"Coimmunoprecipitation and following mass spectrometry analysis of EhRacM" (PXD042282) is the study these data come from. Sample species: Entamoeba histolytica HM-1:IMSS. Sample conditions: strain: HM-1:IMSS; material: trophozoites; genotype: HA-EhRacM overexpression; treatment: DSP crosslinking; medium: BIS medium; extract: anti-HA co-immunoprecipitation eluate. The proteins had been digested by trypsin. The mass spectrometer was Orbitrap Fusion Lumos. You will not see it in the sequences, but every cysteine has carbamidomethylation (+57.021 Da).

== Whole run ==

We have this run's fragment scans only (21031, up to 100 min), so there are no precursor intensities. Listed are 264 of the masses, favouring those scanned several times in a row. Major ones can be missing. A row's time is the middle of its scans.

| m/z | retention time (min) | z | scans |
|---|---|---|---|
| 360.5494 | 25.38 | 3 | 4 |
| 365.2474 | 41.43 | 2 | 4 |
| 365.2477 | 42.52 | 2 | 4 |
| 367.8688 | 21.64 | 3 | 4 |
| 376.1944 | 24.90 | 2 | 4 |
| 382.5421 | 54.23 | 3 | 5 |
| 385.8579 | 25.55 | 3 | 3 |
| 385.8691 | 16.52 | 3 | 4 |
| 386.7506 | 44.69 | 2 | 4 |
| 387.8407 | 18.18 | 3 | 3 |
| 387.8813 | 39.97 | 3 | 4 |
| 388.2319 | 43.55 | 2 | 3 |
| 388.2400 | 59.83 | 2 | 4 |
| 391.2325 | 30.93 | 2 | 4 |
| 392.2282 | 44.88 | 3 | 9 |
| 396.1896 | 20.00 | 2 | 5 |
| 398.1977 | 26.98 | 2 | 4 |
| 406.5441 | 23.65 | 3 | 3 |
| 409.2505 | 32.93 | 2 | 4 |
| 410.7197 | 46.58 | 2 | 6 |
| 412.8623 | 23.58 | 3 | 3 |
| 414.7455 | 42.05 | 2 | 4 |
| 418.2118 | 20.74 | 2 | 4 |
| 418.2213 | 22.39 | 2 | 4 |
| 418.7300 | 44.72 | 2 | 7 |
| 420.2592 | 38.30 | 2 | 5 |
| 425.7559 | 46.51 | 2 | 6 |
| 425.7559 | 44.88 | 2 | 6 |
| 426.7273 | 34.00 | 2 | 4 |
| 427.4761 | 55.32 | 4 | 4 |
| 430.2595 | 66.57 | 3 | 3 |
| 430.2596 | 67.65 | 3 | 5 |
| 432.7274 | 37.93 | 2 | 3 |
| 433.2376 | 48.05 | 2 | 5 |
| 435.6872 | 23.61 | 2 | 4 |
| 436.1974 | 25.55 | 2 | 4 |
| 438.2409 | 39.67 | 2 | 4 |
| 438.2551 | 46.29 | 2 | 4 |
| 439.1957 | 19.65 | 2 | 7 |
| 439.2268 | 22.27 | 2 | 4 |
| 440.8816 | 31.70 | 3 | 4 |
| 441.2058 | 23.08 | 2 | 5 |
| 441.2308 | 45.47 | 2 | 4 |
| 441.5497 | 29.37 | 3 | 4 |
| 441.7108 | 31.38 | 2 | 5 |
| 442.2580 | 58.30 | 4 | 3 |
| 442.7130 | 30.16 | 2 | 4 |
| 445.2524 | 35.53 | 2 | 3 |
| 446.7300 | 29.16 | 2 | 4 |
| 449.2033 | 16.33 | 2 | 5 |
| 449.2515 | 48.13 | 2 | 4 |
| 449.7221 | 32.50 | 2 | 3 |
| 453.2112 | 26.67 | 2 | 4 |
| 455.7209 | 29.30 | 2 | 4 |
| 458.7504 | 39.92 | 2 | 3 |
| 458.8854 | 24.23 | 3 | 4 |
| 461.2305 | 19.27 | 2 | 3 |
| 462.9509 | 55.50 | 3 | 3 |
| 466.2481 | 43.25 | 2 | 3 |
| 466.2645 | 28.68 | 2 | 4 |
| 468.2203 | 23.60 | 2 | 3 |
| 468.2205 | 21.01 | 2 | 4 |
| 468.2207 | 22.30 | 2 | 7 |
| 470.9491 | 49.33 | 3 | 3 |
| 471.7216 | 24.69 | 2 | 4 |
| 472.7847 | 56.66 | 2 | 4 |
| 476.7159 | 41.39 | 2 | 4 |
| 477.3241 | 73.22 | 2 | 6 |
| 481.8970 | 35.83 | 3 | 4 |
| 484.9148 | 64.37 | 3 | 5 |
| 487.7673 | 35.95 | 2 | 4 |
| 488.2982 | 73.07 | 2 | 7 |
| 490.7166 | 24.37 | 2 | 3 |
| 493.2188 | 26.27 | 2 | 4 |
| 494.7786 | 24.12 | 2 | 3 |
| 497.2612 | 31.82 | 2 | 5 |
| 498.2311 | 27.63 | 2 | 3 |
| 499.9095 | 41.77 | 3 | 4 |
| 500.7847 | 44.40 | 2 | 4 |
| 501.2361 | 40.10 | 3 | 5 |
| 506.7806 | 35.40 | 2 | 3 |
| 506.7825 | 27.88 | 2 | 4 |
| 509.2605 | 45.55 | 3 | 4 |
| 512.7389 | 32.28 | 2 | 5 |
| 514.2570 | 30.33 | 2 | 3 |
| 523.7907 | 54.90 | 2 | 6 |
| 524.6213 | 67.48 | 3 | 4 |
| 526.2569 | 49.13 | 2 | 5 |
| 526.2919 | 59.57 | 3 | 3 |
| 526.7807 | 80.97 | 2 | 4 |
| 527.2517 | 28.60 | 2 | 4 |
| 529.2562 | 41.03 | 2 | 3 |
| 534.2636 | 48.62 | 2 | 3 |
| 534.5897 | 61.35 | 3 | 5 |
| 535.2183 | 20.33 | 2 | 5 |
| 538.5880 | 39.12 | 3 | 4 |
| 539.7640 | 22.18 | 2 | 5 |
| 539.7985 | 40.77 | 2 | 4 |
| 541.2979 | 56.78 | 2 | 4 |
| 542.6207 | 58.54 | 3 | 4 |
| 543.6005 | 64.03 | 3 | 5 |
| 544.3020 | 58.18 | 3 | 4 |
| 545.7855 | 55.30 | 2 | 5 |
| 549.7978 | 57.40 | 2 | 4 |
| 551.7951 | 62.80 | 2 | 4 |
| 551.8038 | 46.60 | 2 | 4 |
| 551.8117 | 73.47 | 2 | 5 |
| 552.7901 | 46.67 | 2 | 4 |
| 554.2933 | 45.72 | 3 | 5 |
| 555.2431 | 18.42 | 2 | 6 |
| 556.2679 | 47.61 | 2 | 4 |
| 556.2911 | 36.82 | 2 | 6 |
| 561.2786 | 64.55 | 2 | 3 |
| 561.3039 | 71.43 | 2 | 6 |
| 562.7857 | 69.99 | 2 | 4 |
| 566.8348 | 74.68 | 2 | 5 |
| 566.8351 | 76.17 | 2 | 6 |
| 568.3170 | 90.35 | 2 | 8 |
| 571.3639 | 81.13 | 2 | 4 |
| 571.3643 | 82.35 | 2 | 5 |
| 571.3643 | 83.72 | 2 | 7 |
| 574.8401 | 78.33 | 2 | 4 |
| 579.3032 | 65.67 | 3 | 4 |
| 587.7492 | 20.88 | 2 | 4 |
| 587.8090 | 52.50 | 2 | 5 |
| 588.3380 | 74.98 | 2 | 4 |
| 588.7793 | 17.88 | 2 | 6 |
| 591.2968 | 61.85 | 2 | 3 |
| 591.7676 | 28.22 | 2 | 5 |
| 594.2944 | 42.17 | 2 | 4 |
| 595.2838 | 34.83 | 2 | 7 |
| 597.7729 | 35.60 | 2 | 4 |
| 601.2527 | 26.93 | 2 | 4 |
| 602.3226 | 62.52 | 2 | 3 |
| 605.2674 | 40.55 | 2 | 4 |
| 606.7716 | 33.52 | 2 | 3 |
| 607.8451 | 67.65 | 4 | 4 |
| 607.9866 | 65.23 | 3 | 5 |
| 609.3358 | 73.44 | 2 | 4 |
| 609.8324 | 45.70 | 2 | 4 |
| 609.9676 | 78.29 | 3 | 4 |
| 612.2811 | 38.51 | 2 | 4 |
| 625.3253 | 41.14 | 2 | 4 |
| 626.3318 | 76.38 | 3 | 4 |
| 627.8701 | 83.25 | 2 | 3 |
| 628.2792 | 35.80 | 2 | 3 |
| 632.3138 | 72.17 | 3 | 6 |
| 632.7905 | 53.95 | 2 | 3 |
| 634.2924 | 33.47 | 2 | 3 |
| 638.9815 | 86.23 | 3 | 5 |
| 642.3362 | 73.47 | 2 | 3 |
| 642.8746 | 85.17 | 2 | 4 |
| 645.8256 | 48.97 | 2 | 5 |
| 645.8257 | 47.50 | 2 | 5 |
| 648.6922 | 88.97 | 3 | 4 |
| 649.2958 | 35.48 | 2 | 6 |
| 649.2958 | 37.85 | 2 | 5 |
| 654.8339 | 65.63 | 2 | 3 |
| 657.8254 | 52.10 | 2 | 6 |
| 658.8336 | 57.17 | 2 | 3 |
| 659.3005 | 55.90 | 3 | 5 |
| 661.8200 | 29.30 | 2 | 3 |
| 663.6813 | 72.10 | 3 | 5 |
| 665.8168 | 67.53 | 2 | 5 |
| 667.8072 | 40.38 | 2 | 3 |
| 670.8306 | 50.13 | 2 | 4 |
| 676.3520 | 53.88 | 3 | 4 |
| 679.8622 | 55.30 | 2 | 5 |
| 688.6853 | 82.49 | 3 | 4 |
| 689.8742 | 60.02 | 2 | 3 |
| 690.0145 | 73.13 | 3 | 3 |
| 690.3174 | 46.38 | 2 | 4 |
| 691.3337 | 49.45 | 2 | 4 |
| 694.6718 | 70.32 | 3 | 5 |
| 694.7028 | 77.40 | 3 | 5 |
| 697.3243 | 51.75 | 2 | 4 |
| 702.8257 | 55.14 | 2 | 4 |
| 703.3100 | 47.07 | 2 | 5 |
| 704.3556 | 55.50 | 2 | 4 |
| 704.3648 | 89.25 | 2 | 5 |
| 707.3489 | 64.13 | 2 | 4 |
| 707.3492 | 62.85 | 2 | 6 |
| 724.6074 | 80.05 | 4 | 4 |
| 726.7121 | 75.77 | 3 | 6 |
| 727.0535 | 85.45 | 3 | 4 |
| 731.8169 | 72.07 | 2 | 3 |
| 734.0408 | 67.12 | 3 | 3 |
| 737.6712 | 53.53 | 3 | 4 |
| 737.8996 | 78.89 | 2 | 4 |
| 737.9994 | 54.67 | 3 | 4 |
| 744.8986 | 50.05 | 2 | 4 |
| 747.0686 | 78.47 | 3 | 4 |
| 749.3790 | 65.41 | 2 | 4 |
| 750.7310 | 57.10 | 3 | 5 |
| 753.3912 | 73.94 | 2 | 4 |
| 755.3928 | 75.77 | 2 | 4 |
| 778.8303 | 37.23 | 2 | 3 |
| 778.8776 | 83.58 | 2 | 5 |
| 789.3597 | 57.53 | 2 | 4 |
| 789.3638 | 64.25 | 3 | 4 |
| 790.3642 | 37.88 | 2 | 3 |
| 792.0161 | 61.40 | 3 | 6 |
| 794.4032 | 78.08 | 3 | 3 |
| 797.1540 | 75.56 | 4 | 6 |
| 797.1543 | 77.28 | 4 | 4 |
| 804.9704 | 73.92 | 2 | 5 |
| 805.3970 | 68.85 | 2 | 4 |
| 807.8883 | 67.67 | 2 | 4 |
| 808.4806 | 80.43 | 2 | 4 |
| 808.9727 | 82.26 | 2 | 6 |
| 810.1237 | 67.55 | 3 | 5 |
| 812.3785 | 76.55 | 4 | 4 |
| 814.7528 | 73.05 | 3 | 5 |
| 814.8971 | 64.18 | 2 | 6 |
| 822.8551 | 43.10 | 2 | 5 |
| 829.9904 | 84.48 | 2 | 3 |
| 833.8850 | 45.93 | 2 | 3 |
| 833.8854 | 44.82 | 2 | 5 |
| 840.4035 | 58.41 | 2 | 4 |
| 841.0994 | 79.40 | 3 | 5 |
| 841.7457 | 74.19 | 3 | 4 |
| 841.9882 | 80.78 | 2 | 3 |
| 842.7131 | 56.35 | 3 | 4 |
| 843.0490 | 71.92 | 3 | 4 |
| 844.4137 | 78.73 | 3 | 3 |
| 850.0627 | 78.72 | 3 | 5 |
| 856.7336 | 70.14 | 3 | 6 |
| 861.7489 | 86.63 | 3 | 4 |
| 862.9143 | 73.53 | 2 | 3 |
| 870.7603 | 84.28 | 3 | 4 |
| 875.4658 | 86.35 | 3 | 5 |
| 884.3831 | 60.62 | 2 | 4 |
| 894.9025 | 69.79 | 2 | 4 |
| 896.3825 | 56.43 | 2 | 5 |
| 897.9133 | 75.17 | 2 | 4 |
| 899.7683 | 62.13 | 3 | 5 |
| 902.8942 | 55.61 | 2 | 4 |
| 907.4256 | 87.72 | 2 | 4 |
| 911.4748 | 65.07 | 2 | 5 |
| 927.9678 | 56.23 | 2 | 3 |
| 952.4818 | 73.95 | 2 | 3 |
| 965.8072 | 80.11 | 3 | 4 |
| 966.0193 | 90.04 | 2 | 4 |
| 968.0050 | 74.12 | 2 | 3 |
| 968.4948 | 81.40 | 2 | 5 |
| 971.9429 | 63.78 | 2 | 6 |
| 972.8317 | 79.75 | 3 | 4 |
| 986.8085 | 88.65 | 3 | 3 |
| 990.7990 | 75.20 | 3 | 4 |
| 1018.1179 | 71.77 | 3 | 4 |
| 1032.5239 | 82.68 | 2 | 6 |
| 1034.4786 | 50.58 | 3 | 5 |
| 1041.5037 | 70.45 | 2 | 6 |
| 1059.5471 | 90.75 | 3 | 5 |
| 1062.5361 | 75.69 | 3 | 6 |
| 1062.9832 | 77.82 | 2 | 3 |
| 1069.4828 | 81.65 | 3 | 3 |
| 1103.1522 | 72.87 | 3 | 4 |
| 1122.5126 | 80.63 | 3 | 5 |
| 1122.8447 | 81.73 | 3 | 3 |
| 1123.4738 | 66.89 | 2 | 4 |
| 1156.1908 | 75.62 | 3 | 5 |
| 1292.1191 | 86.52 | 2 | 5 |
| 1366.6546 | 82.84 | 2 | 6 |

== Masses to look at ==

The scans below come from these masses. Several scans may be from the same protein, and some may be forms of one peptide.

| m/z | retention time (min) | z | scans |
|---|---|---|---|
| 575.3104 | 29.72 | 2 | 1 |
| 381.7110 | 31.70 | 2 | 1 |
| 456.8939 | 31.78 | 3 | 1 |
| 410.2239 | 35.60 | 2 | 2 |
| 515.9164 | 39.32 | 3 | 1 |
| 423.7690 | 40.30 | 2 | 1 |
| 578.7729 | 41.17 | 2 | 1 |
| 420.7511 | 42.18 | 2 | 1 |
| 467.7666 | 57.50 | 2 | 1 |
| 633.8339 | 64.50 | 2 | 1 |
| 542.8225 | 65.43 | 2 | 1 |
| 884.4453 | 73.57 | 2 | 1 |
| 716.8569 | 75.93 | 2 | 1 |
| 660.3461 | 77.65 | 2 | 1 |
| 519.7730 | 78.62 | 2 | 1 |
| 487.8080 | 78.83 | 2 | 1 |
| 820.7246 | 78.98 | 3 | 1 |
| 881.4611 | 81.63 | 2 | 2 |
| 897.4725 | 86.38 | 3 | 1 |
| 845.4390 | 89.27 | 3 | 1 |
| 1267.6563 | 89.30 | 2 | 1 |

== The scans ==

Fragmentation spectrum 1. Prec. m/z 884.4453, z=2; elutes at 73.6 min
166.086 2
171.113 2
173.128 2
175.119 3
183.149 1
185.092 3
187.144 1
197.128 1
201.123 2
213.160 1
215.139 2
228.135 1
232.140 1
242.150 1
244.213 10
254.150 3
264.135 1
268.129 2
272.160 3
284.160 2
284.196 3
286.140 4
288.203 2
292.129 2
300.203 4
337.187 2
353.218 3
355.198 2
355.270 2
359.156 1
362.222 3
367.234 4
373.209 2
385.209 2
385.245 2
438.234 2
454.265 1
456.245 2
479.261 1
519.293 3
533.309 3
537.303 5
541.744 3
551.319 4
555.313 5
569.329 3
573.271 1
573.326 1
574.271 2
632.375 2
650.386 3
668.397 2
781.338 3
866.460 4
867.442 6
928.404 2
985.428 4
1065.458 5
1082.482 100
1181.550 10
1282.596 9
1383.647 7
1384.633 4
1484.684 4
Best match: LGITTTVPGFFNCQGR
Reliability: confident
Source protein: Purine nucleoside phosphorylase, putative (EHI_200080, C4M7M1)
Annotation:
171.113: b2
173.128: int(TV-CO)
175.119: y1
187.144: int(IT-CO)
197.128: int(VP)
201.123: int(TV)
215.139: int(IT)
232.140: y2
254.150: int(VPG)
272.160: int(GIT)
284.196: b3
355.198: int(TVPG)
367.234: b4-H2O
373.209: int(GITT)
385.245: b4
541.744: y9^2+
569.329: b6-H2O
668.397: b7-H2O
781.338: y6
928.404: y7
985.428: y8
1065.458: y9-NH3
1082.482: y9
1181.550: y10
1282.596: y11
1383.647: y12
1484.684: y13

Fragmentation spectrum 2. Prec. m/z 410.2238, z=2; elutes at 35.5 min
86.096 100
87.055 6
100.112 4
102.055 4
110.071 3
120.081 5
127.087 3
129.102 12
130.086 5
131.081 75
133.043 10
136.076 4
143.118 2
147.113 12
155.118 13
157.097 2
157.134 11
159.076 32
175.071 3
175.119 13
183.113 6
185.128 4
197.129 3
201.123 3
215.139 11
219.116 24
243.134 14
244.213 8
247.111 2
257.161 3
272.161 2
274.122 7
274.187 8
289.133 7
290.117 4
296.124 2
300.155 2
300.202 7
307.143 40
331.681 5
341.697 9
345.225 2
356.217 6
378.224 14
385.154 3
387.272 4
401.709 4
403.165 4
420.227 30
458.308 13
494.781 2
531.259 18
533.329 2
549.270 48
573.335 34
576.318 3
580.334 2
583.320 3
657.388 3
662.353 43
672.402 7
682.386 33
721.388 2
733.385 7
Best match: M[+15.9949]VDALVR
Reliability: confident
Source protein: Purine nucleoside phosphorylase, putative (EHI_200080, C4M7M1)
Annotation:
86.096: immonium L/I
175.119: y1
183.113: b2-CH4SO
219.116: a2
247.111: b2
257.161: y2-NH3
274.187: y2
300.155: int(DAL)
378.224: precursor-CH4SO^2+
387.272: y3
401.709: precursor-NH3^2+
458.308: y4
573.335: y5
672.402: y6

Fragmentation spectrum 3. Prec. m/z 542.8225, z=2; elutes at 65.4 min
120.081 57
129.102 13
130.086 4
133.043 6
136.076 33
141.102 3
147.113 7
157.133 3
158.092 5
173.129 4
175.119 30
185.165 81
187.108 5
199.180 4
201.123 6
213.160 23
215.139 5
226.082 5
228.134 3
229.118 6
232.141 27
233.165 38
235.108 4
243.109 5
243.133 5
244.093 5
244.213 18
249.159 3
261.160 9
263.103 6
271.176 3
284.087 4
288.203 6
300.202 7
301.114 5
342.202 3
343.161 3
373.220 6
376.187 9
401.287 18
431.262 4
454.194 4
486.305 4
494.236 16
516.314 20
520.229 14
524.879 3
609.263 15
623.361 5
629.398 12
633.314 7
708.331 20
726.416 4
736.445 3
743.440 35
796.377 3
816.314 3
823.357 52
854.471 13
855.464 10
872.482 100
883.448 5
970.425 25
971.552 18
Best match: LVENLDILR
Reliability: confident
Source protein: Uncharacterized protein (EHI_028550, C4MB81)
Annotation:
158.092: y1-NH3
175.119: y1
185.165: a2
201.123: int(VE-CO)
213.160: b2
226.082: int(EN-H2O)
228.134: int(NL)
229.118: int(VE)
244.093: int(EN)
271.176: y2-NH3
288.203: y2
342.202: b3
343.161: int(VEN)
401.287: y3
516.314: y4
629.398: y5
726.416: y6-NH3
743.440: y6
854.471: y7-H2O
855.464: y7-NH3
872.482: y7
971.552: y8

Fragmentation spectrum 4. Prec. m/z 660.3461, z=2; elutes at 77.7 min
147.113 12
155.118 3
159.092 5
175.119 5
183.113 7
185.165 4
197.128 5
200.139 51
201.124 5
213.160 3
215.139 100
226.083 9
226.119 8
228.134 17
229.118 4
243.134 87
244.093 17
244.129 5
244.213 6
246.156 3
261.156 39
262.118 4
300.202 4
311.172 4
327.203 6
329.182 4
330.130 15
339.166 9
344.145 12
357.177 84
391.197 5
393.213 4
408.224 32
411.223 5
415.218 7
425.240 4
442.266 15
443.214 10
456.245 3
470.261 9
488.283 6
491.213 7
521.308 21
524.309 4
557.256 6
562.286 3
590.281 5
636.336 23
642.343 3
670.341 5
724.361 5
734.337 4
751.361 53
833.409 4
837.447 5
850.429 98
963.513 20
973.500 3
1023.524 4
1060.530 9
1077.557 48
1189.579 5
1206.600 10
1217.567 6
Best match: LENIVDDLFNK
Reliability: confident
Source protein: Purine nucleoside phosphorylase, putative (EHI_200080, C4M7M1)
Annotation:
147.113: y1
185.165: int(IV-CO)
200.139: int(NI-CO)
201.124: int(DL-CO)
213.160: int(IV)
215.139: a2
226.083: int(EN-H2O)
228.134: int(NI)
229.118: int(DL)
243.134: b2
244.093: int(EN)
244.129: y2-NH3
261.156: y2
262.118: int(FN)
327.203: int(NIV)
329.182: a3
330.130: int(VDD)
339.166: b3-H2O
344.145: int(DDL)
357.177: b3
391.197: y3-NH3
408.224: y3
442.266: a4
443.214: int(IVDD)
456.245: int(ENIV)
470.261: b4
491.213: int(DDLF)
521.308: y4
636.336: y5
734.337: y6-NH3
751.361: y6
833.409: y7-NH3
850.429: y7
963.513: y8
1060.530: y9-NH3
1077.557: y9
1189.579: y10-NH3
1206.600: y10

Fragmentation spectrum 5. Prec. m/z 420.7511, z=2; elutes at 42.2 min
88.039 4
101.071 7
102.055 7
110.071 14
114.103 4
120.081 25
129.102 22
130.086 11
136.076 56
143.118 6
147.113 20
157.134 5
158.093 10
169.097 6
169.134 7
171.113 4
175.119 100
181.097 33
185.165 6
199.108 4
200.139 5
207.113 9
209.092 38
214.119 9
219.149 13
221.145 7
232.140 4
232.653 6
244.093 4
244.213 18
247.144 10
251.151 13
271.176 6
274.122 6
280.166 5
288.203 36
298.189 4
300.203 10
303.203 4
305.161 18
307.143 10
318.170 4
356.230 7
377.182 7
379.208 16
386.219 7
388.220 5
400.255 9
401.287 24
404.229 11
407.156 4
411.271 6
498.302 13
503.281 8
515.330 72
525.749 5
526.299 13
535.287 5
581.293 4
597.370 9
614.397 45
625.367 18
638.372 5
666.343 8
Best match: EPVNIIR
Reliability: confident
Source protein: Purine nucleoside phosphorylase, putative (EHI_200080, C4M7M1)
Annotation:
102.055: a1
158.093: y1-NH3
175.119: y1
199.108: a2
209.092: b2-H2O
214.119: int(VN)
271.176: y2-NH3
288.203: y2
356.230: y6^2+
401.287: y3
498.302: y4-NH3
515.330: y4
535.287: b5-H2O
597.370: y5-NH3
614.397: y5

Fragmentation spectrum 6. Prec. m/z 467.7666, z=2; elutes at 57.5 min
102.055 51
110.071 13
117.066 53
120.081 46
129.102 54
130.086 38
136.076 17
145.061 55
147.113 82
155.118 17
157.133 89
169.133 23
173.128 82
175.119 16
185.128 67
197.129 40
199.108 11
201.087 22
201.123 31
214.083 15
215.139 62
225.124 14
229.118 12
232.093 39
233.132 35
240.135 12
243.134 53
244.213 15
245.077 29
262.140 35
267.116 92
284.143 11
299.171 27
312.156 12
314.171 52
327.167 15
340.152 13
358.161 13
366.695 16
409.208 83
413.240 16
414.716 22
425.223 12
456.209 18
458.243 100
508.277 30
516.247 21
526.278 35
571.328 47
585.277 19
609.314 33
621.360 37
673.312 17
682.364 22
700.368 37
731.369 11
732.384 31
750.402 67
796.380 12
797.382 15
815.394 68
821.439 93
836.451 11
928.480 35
Best match: IAELVFDK
Reliability: confident
Source protein: Purine nucleoside phosphorylase, putative (EHI_200080, C4M7M1)
Annotation:
102.055: immonium E
120.081: immonium F
129.102: y1-H2O
130.086: y1-NH3
147.113: y1
157.133: a2
185.128: b2
262.140: y2
314.171: b3
409.208: y3
413.240: int(AELV)
508.277: y4
621.360: y5
750.402: y6
821.439: y7

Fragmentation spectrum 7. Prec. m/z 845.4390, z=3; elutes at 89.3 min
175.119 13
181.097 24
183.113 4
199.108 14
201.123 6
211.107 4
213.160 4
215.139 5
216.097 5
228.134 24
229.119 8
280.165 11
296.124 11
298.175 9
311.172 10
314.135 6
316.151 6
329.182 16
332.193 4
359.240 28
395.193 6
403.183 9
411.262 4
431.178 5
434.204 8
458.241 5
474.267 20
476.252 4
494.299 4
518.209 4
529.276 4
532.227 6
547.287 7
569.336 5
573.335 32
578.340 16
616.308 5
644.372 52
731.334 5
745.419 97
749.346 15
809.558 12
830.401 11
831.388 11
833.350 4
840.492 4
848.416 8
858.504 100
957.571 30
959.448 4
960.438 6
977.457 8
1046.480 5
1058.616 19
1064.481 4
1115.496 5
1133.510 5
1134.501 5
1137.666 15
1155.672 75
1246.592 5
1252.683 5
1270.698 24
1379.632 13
Best match: LNTFASDVESSLDPTVLTAVDALR
Reliability: confident
Source protein: Purine nucleoside phosphorylase, putative (EHI_200080, C4M7M1)
Annotation:
175.119: y1
181.097: int(PT-H2O)
183.113: int(SL-H2O)
199.108: int(PT)
201.123: int(SL)
211.107: b2-NH3
213.160: int(VL)
215.139: int(LT)
216.097: int(NT)
228.134: b2
229.119: int(VE)
280.165: int(PTV-H2O)
296.124: int(DPT-H2O)
298.175: int(PTV)
311.172: b3-H2O
314.135: int(DPT)
316.151: int(VES)
329.182: b3
359.240: y3
403.183: int(VESS)
411.262: int(PTVL)
431.178: int(SDVE)
434.204: int(NTFA)
458.241: b4-H2O
474.267: y4
476.252: b4
529.276: b5-H2O
547.287: b5
569.336: y11-H2O^2+
573.335: y5
578.340: y11^2+
616.308: b6-H2O
644.372: y6
731.334: b7-H2O
745.419: y7
749.346: b7
830.401: b8-H2O
831.388: b8-NH3
840.492: y8-H2O
848.416: b8
858.504: y8
957.571: y9
959.448: b9-H2O
960.438: b9-NH3
977.457: b9
1046.480: b10-H2O
1058.616: y10
1064.481: b10
1133.510: b11-H2O
1134.501: b11-NH3
1137.666: y11-H2O
1155.672: y11
1246.592: b12-H2O
1252.683: y12-H2O
1270.698: y12
1379.632: b13

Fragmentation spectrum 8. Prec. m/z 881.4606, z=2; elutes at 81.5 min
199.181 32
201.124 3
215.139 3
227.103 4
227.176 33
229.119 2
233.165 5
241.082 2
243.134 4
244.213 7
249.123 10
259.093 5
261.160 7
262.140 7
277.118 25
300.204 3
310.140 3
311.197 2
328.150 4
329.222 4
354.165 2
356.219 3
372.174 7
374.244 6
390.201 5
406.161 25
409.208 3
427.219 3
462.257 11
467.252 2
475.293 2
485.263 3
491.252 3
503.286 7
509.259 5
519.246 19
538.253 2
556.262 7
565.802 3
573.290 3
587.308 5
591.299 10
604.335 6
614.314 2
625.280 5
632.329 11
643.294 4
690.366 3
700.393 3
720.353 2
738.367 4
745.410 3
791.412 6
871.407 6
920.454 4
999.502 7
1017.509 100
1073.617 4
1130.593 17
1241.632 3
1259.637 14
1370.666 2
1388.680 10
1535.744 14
Best match: LLFEELPETVESIDK
Reliability: confident
Source protein: Purine nucleoside phosphorylase, putative (EHI_200080, C4M7M1)
Annotation:
199.181: a2
201.124: int(TV)
215.139: int(EL-CO)
227.103: int(PE)
227.176: b2
229.119: int(VE)
233.165: int(LF-CO)
241.082: int(EE-H2O)
243.134: int(EL)
249.123: int(FE-CO)
259.093: int(EE)
261.160: int(LF)
262.140: y2
277.118: int(FE)
310.140: int(PET-H2O)
328.150: int(PET)
354.165: int(EEL-H2O)
372.174: int(EEL)
374.244: b3
390.201: int(LFE)
406.161: int(FEE)
427.219: int(PETV)
462.257: y4
475.293: a4
503.286: b4
509.259: y9^2+
519.246: int(LFEE)
556.262: int(PETVE)
565.802: y10^2+
573.290: y5-H2O
591.299: y5
604.335: a5
614.314: b5-H2O
632.329: b5
643.294: int(PETVES)
690.366: y6
745.410: b6
791.412: y7
920.454: y8
999.502: y9-H2O
1017.509: y9
1130.593: y10
1241.632: y11-H2O
1259.637: y11
1370.666: y12-H2O
1388.680: y12
1535.744: y13

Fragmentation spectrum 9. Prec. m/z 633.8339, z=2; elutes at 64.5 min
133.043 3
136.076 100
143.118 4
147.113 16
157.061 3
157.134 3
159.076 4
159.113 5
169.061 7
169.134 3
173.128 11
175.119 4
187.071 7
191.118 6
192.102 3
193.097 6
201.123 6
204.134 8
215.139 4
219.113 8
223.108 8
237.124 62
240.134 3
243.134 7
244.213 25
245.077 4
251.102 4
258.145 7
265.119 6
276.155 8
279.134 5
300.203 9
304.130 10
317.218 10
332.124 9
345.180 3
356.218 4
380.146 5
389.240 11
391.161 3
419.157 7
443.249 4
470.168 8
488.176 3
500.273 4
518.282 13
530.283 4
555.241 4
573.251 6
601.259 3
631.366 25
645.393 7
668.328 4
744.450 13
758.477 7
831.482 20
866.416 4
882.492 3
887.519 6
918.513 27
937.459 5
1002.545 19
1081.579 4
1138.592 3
Best match: TYDEINTILGK
Reliability: confident
Source protein: Uncharacterized protein (EHI_028550, C4MB81)
Annotation:
136.076: immonium Y
147.113: y1
204.134: y2
237.124: a2
265.119: b2
317.218: y3
380.146: b3
645.393: y6
758.477: y7
887.519: y8
1002.545: y9

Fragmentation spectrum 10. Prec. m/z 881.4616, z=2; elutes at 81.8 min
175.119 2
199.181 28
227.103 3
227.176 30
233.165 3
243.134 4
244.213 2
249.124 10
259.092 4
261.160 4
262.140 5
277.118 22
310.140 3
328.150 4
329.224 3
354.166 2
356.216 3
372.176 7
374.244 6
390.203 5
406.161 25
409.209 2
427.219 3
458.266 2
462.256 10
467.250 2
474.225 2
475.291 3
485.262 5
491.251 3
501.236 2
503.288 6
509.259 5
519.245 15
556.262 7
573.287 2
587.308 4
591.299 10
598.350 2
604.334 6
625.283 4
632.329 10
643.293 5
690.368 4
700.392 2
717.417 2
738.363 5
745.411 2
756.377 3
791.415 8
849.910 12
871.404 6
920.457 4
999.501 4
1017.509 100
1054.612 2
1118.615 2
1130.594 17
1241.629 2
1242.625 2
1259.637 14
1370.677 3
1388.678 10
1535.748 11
Same precursor as scan 8 and at about the same time. The peaks in common include that scan's y7, y8, y9, y9^2+, y10, y11, y12 and y13.
Best match: LLFEELPETVESIDK
Reliability: confident
Source protein: Purine nucleoside phosphorylase, putative (EHI_200080, C4M7M1)
Annotation:
199.181: a2
227.103: int(PE)
227.176: b2
233.165: int(LF-CO)
243.134: int(EL)
249.124: int(FE-CO)
259.092: int(EE)
261.160: int(LF)
262.140: y2
277.118: int(FE)
310.140: int(PET-H2O)
328.150: int(PET)
354.166: int(EEL-H2O)
372.176: int(EEL)
374.244: b3
390.203: int(LFE)
406.161: int(FEE)
427.219: int(PETV)
462.256: y4
475.291: a4
503.288: b4
509.259: y9^2+
519.245: int(LFEE)
556.262: int(PETVE)
573.287: y5-H2O
591.299: y5
604.334: a5
632.329: b5
643.293: int(PETVES)
690.368: y6
717.417: a6
745.411: b6
791.415: y7
920.457: y8
999.501: y9-H2O
1017.509: y9
1130.594: y10
1241.629: y11-H2O
1242.625: y11-H2O isotope
1259.637: y11
1370.677: y12-H2O
1388.678: y12
1535.748: y13

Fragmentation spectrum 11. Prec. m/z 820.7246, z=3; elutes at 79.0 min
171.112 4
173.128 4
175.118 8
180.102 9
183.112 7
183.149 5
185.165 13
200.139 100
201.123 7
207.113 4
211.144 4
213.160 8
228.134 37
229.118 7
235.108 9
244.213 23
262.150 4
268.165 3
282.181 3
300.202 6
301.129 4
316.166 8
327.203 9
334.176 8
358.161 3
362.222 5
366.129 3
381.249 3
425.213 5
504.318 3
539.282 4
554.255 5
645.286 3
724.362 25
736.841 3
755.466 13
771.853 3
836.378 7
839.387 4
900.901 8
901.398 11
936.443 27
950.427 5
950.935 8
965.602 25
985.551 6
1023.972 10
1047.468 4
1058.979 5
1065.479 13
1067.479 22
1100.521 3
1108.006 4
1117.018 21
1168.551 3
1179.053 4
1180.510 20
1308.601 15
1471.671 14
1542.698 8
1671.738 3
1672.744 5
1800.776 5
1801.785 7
Best match: NIVSFVEEAYKDEPDGIEYSR
Reliability: confident
Source protein: Uncharacterized protein (EHI_028550, C4MB81)
Annotation:
171.112: int(GI)
175.118: y1
185.165: int(IV-CO)
200.139: a2
201.123: int(VE-CO)
207.113: int(SF-CO)
213.160: int(IV)
228.134: b2
229.118: int(VE)
235.108: int(SF)
262.150: y2
327.203: b3
334.176: y5^2+
358.161: int(VEE)
425.213: y3
554.255: y4
724.362: y6
771.853: y13^2+
836.378: y14^2+
839.387: y7
900.901: y15^2+
901.398: y15^2+ isotope
936.443: y8
950.427: y16^2+
950.935: y16^2+ isotope
1023.972: y17^2+
1047.468: y9-H2O
1058.979: y18-NH3^2+
1065.479: y9
1067.479: y18^2+
1108.006: y19-H2O^2+
1117.018: y19^2+
1180.510: y10
1308.601: y11
1471.671: y12
1542.698: y13
1671.738: y14
1672.744: y14 isotope
1800.776: y15
1801.785: y15 isotope

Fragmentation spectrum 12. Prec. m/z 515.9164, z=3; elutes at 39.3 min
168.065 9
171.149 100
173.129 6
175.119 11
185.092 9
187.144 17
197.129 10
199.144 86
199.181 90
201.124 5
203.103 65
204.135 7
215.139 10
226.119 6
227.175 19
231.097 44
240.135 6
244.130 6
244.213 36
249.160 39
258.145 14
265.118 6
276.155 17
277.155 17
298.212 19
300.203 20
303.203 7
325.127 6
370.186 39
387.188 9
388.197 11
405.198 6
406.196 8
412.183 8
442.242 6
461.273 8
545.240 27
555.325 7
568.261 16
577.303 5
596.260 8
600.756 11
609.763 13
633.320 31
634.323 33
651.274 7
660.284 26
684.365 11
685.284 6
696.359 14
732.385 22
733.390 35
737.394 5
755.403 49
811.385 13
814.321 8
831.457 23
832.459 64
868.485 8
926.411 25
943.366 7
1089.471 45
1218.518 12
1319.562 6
Best match: IITEYDDKYEEK
Reliability: confident
Source protein: Uncharacterized protein (EHI_068130, C4LU07)
Annotation:
199.181: a2
203.103: y3^2+
227.175: b2
258.145: y2-H2O
276.155: y2
387.188: y3-H2O
405.198: y3
406.196: y6^2+
545.240: y8^2+
568.261: y4
600.756: y9-H2O^2+
609.763: y9^2+
651.274: y10-H2O^2+
660.284: y10^2+
696.359: y5
811.385: y6
926.411: y7
1089.471: y8
1218.518: y9
1319.562: y10
Probable co-eluting peptide: YLAELTGHK, 2+, precursor 516.28. Ions: b2 277.155, y4 442.242, y5 555.325, y6 684.365, y7 755.403, y8 868.485

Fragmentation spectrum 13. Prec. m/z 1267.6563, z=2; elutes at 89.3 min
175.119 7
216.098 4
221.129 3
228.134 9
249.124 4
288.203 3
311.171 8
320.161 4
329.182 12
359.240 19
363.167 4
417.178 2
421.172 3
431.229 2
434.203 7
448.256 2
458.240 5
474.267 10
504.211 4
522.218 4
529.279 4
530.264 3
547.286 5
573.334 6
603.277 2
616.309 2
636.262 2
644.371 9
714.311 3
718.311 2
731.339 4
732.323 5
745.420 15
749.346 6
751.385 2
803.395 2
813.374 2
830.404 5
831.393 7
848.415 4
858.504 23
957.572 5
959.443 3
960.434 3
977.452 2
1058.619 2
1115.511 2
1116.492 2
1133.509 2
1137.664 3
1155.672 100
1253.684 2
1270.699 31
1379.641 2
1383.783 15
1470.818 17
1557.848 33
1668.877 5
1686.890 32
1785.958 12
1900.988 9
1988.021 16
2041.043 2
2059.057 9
Same neutral mass as scan 7, in a different charge state and at about the same time. Shared peaks include that scan's y5, y6, y7, y8, y9, y10, y11 and y12.
Best match: LNTFASDVESSLDPTVLTAVDALR
Reliability: confident
Source protein: Purine nucleoside phosphorylase, putative (EHI_200080, C4M7M1)
Annotation:
175.119: y1
216.098: int(NT)
221.129: int(TF-CO)
228.134: b2
249.124: int(TF)
288.203: y2
311.171: b3-H2O
320.161: int(TFA)
329.182: b3
359.240: y3
363.167: int(NTF)
421.172: int(FASD)
434.203: int(NTFA)
458.240: b4-H2O
474.267: y4
529.279: b5-H2O
530.264: b5-NH3
547.286: b5
573.334: y5
616.309: b6-H2O
644.371: y6
731.339: b7-H2O
732.323: b7-NH3
745.420: y7
749.346: b7
830.404: b8-H2O
831.393: b8-NH3
848.415: b8
858.504: y8
957.572: y9
959.443: b9-H2O
960.434: b9-NH3
977.452: b9
1058.619: y10
1133.509: b11-H2O
1137.664: y11-H2O
1155.672: y11
1253.684: y12-NH3
1270.699: y12
1379.641: b13
1383.783: y13
1470.818: y14
1557.848: y15
1668.877: y16-H2O
1686.890: y16
1785.958: y17
1900.988: y18
1988.021: y19
2041.043: y20-H2O
2059.057: y20

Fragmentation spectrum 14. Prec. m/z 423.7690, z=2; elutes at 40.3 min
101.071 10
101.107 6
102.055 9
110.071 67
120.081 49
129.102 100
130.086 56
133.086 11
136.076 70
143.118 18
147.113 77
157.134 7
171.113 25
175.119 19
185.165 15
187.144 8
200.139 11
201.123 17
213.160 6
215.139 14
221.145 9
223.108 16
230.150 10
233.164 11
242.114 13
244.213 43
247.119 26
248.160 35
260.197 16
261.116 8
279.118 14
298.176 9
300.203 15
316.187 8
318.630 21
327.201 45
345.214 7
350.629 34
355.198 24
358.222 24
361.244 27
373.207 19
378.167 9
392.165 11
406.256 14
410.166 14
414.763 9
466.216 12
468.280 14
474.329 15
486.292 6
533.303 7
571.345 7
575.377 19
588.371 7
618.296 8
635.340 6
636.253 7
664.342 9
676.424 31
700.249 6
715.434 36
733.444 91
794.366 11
Best match: LGTTIITK
Reliability: confident
Source protein: Purine nucleoside phosphorylase, putative (EHI_200080, C4M7M1)
Annotation:
101.107: immonium K
129.102: y1-H2O
130.086: y1-NH3
143.118: a2
147.113: y1
171.113: b2
230.150: y2-H2O
248.160: y2
298.176: int(TTI-H2O)
316.187: int(TTI)
345.214: a4
355.198: b4-H2O
358.222: y7-H2O^2+
361.244: y3
373.207: b4
414.763: precursor-H2O^2+
468.280: b5-H2O
474.329: y4
486.292: b5
575.377: y5
676.424: y6
715.434: y7-H2O
733.444: y7

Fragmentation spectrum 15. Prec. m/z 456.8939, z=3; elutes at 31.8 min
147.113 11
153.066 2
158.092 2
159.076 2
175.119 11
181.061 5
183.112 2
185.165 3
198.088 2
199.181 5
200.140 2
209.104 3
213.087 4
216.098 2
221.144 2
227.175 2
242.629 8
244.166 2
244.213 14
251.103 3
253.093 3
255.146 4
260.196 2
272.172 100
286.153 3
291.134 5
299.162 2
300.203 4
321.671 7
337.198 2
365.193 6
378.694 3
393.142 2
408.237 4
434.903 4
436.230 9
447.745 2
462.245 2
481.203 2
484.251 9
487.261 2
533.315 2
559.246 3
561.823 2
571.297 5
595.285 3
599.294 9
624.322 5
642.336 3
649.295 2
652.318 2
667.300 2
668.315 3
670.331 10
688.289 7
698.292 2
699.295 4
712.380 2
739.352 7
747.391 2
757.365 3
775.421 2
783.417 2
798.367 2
Best match: GGIHAYASQPDPR
Reliability: confident
Source protein: Purine nucleoside phosphorylase, putative (EHI_200080, C4M7M1)
Annotation:
158.092: y1-NH3
159.076: int(AS)
175.119: y1
198.088: int(SQ-H2O)
200.140: a3
209.104: int(HA)
213.087: int(PD)
216.098: int(SQ)
242.629: y4^2+
255.146: y2-NH3
272.172: y2
337.198: a4
365.193: b4
408.237: a5
436.230: b5
484.251: y4
571.297: a6
595.285: y5-NH3
599.294: b6
642.336: a7
652.318: b7-H2O
670.331: b7
739.352: b8-H2O
757.365: b8

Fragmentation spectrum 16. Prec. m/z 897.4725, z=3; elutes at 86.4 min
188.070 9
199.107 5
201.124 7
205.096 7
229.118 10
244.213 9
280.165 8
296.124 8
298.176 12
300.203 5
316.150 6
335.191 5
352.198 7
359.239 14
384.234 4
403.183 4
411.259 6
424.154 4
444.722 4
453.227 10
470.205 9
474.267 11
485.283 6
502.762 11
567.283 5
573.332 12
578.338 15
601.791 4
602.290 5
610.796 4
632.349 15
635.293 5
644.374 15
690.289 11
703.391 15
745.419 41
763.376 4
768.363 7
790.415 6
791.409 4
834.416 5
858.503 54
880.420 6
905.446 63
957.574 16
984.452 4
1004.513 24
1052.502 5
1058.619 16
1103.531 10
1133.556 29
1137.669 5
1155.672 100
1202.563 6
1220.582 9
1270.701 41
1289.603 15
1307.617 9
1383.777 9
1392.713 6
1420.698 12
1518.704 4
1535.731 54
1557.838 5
Relative to scan 13, the neutral mass is about 156.10 Da heavier. Recurring here: scan 13's y7, y8, y9, y10, y11, y12, y13 and y15. Shifted by that mass: scan 13's b2 to 384.234 (b3 here), b3 to 485.283 (b4 here), b5 to 703.391 (b6 here), b7 to 905.446 (b8 here), b8 to 1004.513 (b9 here).
Best match: RLNTFASDVESSLDPTVLTAVDALR
Reliability: confident
Source protein: Purine nucleoside phosphorylase, putative (EHI_200080, C4M7M1)
Annotation:
199.107: int(PT)
201.124: int(SL)
229.118: int(VE)
280.165: int(PTV-H2O)
298.176: int(PTV)
316.150: int(VES)
352.198: b6^2+
359.239: y3
384.234: b3
403.183: int(VESS)
411.259: int(PTVL)
453.227: b8^2+
474.267: y4
485.283: b4
502.762: b9^2+
567.283: b10^2+
573.332: y5
578.338: y11^2+
601.791: b11-H2O^2+
602.290: b11-NH3^2+
610.796: b11^2+
632.349: b5
644.374: y6
703.391: b6
745.419: y7
768.363: b14^2+
790.415: b7
858.503: y8
905.446: b8
957.574: y9
1004.513: b9
1058.619: y10
1133.556: b10
1137.669: y11-H2O
1155.672: y11
1202.563: b11-H2O
1220.582: b11
1270.701: y12
1289.603: b12-H2O
1307.617: b12
1383.777: y13
1392.713: a13
1420.698: b13
1518.704: b14-NH3
1535.731: b14
1557.838: y15

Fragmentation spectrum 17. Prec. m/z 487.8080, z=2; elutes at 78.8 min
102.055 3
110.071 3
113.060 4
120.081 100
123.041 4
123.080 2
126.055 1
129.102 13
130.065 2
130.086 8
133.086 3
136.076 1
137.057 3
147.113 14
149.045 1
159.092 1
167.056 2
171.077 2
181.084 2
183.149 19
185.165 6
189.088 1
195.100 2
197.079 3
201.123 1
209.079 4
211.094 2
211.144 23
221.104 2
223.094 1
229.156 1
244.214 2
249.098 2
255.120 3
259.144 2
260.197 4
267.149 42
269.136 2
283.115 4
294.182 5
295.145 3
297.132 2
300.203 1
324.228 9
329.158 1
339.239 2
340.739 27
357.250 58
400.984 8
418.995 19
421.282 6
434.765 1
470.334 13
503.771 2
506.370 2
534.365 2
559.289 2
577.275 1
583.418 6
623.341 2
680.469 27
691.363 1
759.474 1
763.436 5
Best match: FFPIIPLK
Reliability: confident
Source protein: Uncharacterized protein (EHI_028550, C4MB81)
Annotation:
120.081: immonium F
129.102: y1-H2O
130.086: y1-NH3
147.113: y1
183.149: int(PI-CO)
211.144: int(PI)
260.197: y2
267.149: a2
295.145: b2
324.228: int(PII)
339.239: y3-H2O
340.739: y6^2+
357.250: y3
421.282: int(PIIP)
470.334: y4
534.365: int(PIIPL)
583.418: y5
680.469: y6

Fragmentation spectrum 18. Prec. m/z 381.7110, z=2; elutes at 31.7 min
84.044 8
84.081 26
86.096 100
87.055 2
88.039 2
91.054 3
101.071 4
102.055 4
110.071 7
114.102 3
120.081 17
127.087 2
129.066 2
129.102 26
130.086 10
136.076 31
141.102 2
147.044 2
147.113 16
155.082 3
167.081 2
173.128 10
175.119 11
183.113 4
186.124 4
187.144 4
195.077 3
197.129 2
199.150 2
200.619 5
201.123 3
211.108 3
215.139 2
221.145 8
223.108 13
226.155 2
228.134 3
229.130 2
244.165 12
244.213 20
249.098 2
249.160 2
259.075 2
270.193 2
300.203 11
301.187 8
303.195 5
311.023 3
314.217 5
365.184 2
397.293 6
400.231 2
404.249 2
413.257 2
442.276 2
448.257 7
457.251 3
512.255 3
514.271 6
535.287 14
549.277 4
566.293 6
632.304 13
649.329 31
Best match: INSFGPK
Reliability: confident
Source protein: Uncharacterized protein (EHI_068130, C4LU07)
Annotation:
84.081: immonium K-NH3
86.096: immonium L/I
87.055: immonium N
120.081: immonium F
127.087: int(GP-CO)
129.102: y1-H2O
130.086: y1-NH3
147.113: y1
155.082: int(GP)
211.108: b2-NH3
226.155: y2-H2O
228.134: b2
244.165: y2
301.187: y3
448.257: y4
535.287: y5
632.304: y6-NH3
649.329: y6

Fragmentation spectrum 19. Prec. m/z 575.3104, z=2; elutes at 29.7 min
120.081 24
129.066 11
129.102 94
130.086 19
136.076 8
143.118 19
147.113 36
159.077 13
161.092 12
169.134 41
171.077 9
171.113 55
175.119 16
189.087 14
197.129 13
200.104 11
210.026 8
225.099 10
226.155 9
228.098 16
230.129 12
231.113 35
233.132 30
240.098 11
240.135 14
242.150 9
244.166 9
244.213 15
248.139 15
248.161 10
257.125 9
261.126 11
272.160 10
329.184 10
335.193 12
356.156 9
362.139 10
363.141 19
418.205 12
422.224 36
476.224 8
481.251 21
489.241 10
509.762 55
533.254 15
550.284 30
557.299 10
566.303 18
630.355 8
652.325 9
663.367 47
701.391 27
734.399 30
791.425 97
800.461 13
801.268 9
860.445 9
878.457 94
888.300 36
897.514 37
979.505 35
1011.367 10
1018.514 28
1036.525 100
Best match: IGTSGALQSSTK
Reliability: confident
Source protein: Purine nucleoside phosphorylase, putative (EHI_200080, C4M7M1)
Annotation:
129.066: int(GA)
129.102: y1-H2O
130.086: y1-NH3
143.118: a2
147.113: y1
159.077: int(GT)
161.092: int(TS-CO)
171.077: int(TS-H2O)
171.113: b2
189.087: int(TS)
242.150: int(LQ)
244.166: a3
248.161: y2
272.160: b3
329.184: int(LQS)
335.193: y3
422.224: y4
481.251: y10-H2O^2+
509.762: y11-H2O^2+
533.254: y5-NH3
550.284: y5
566.303: precursor-H2O^2+
663.367: y6
734.399: y7
791.425: y8
860.445: y9-H2O
878.457: y9
979.505: y10
1018.514: y11-H2O
1036.525: y11

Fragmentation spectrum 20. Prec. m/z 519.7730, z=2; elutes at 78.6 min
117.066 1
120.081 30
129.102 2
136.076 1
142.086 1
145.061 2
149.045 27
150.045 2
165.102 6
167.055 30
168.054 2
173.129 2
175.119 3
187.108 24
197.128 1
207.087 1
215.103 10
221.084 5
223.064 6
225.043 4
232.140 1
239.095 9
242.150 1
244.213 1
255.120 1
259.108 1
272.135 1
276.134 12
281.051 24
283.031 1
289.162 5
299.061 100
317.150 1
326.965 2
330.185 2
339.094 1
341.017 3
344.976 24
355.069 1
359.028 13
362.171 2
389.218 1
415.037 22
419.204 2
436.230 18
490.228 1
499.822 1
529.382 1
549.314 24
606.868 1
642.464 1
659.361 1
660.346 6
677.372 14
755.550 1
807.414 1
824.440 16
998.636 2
Best match: DVFQIFGGR
Reliability: confident
Source protein: Uncharacterized protein (EHI_028550, C4MB81)
Annotation:
120.081: immonium F
175.119: y1
187.108: a2
215.103: b2
232.140: y2
272.135: y3-NH3
289.162: y3
362.171: b3
389.218: int(FQI)
419.204: y4-NH3
436.230: y4
490.228: b4
549.314: y5
660.346: y6-NH3
677.372: y6
824.440: y7

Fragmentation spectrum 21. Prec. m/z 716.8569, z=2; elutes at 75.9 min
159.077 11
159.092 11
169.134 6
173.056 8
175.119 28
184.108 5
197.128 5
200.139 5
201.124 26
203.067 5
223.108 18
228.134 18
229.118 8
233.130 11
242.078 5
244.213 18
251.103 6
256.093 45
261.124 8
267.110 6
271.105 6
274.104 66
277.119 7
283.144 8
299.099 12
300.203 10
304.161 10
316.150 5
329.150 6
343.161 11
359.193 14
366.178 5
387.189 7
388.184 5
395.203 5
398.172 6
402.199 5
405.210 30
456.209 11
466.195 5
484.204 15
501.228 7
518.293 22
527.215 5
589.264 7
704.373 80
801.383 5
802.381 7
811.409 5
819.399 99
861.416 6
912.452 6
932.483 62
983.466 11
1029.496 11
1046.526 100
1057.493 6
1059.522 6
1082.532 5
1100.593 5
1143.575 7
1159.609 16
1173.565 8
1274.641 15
Best match: ASDLNLDWLTER
Reliability: confident
Source protein: Uncharacterized protein (EHI_028550, C4MB81)
Annotation:
159.077: b2
159.092: immonium W
175.119: y1
200.139: int(LN-CO)
201.124: int(DL-CO)
203.067: int(SD)
228.134: int(LN)
229.118: int(DL)
256.093: b3-H2O
274.104: b3
304.161: y2
316.150: int(SDL)
343.161: int(DLN)
359.193: a4
387.189: b4
388.184: y3-NH3
405.210: y3
484.204: b5-NH3
501.228: b5
518.293: y4
704.373: y5
801.383: y6-H2O
819.399: y6
932.483: y7
1029.496: y8-NH3
1046.526: y8
1159.609: y9
1274.641: y10

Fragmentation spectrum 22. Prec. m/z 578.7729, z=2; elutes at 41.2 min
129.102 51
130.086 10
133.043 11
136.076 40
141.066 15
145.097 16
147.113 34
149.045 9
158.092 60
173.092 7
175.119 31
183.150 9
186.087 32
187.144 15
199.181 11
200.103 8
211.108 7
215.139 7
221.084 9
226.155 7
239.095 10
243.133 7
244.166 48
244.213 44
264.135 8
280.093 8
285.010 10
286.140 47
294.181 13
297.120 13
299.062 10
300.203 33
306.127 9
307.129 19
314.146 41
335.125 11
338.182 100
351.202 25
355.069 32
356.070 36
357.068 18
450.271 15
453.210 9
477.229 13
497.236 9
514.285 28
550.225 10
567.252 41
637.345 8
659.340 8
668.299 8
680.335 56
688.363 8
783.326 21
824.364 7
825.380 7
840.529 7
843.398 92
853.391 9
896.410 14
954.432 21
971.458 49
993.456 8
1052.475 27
Best match: NAQYLNDYR
Reliability: confident
Source protein: Uncharacterized protein (EHI_068130, C4LU07)
Annotation:
136.076: immonium Y
158.092: a2
175.119: y1
186.087: b2
200.103: int(AQ)
297.120: b3-NH3
314.146: b3
338.182: y2
453.210: y3
477.229: y7-H2O^2+
550.225: y4-NH3
567.252: y4
680.335: y5
843.398: y6
954.432: y7-NH3
971.458: y7

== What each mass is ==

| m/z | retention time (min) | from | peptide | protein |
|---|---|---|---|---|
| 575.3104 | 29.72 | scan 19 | IGTSGALQSSTK | Purine nucleoside phosphorylase, putative (C4M7M1) |
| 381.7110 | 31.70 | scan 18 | INSFGPK | Uncharacterized protein (C4LU07) |
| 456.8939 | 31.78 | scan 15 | GGIHAYASQPDPR | Purine nucleoside phosphorylase, putative (C4M7M1) |
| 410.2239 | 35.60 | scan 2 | M[+15.9949]VDALVR | Purine nucleoside phosphorylase, putative (C4M7M1) |
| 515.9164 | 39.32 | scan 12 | IITEYDDKYEEK | Uncharacterized protein (C4LU07) |
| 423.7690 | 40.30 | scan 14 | LGTTIITK | Purine nucleoside phosphorylase, putative (C4M7M1) |
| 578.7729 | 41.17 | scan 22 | NAQYLNDYR | Uncharacterized protein (C4LU07) |
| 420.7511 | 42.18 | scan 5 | EPVNIIR | Purine nucleoside phosphorylase, putative (C4M7M1) |
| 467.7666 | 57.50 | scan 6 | IAELVFDK | Purine nucleoside phosphorylase, putative (C4M7M1) |
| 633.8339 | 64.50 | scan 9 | TYDEINTILGK | Uncharacterized protein (C4MB81) |
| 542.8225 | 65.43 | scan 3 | LVENLDILR | Uncharacterized protein (C4MB81) |
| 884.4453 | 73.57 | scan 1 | LGITTTVPGFFNCQGR | Purine nucleoside phosphorylase, putative (C4M7M1) |
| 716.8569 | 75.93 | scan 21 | ASDLNLDWLTER | Uncharacterized protein (C4MB81) |
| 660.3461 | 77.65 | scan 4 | LENIVDDLFNK | Purine nucleoside phosphorylase, putative (C4M7M1) |
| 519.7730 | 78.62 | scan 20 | DVFQIFGGR | Uncharacterized protein (C4MB81) |
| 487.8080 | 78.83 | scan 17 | FFPIIPLK | Uncharacterized protein (C4MB81) |
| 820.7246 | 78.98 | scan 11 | NIVSFVEEAYKDEPDGIEYSR | Uncharacterized protein (C4MB81) |
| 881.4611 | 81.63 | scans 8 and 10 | LLFEELPETVESIDK | Purine nucleoside phosphorylase, putative (C4M7M1) |
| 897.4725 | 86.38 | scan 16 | RLNTFASDVESSLDPTVLTAVDALR | Purine nucleoside phosphorylase, putative (C4M7M1) |
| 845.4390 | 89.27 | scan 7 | LNTFASDVESSLDPTVLTAVDALR | Purine nucleoside phosphorylase, putative (C4M7M1) |
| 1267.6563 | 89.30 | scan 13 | LNTFASDVESSLDPTVLTAVDALR | Purine nucleoside phosphorylase, putative (C4M7M1) |

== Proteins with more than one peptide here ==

- Scans 1, 2, 4, 5, 6, 7, 8, 10, 13, 14, 15, 16 and 19: 11 peptides of Purine nucleoside phosphorylase, putative (EHI_200080, C4M7M1). These scans cover residues 43-50, 113-139, 163-173, 183-202, 213-243 and 287-311 of its 318 residues.
- Scans 3, 9, 11, 17, 20 and 21: 6 peptides of Uncharacterized protein (EHI_028550, C4MB81). These scans cover residues 616-635, 684-695, 832-840, 938-958 and 1161-1168 of its 1279 residues.
- Scans 12, 18 and 22: 3 peptides of Uncharacterized protein (EHI_068130, C4LU07). These scans cover residues 29-37, 68-74 and 178-189 of its 292 residues.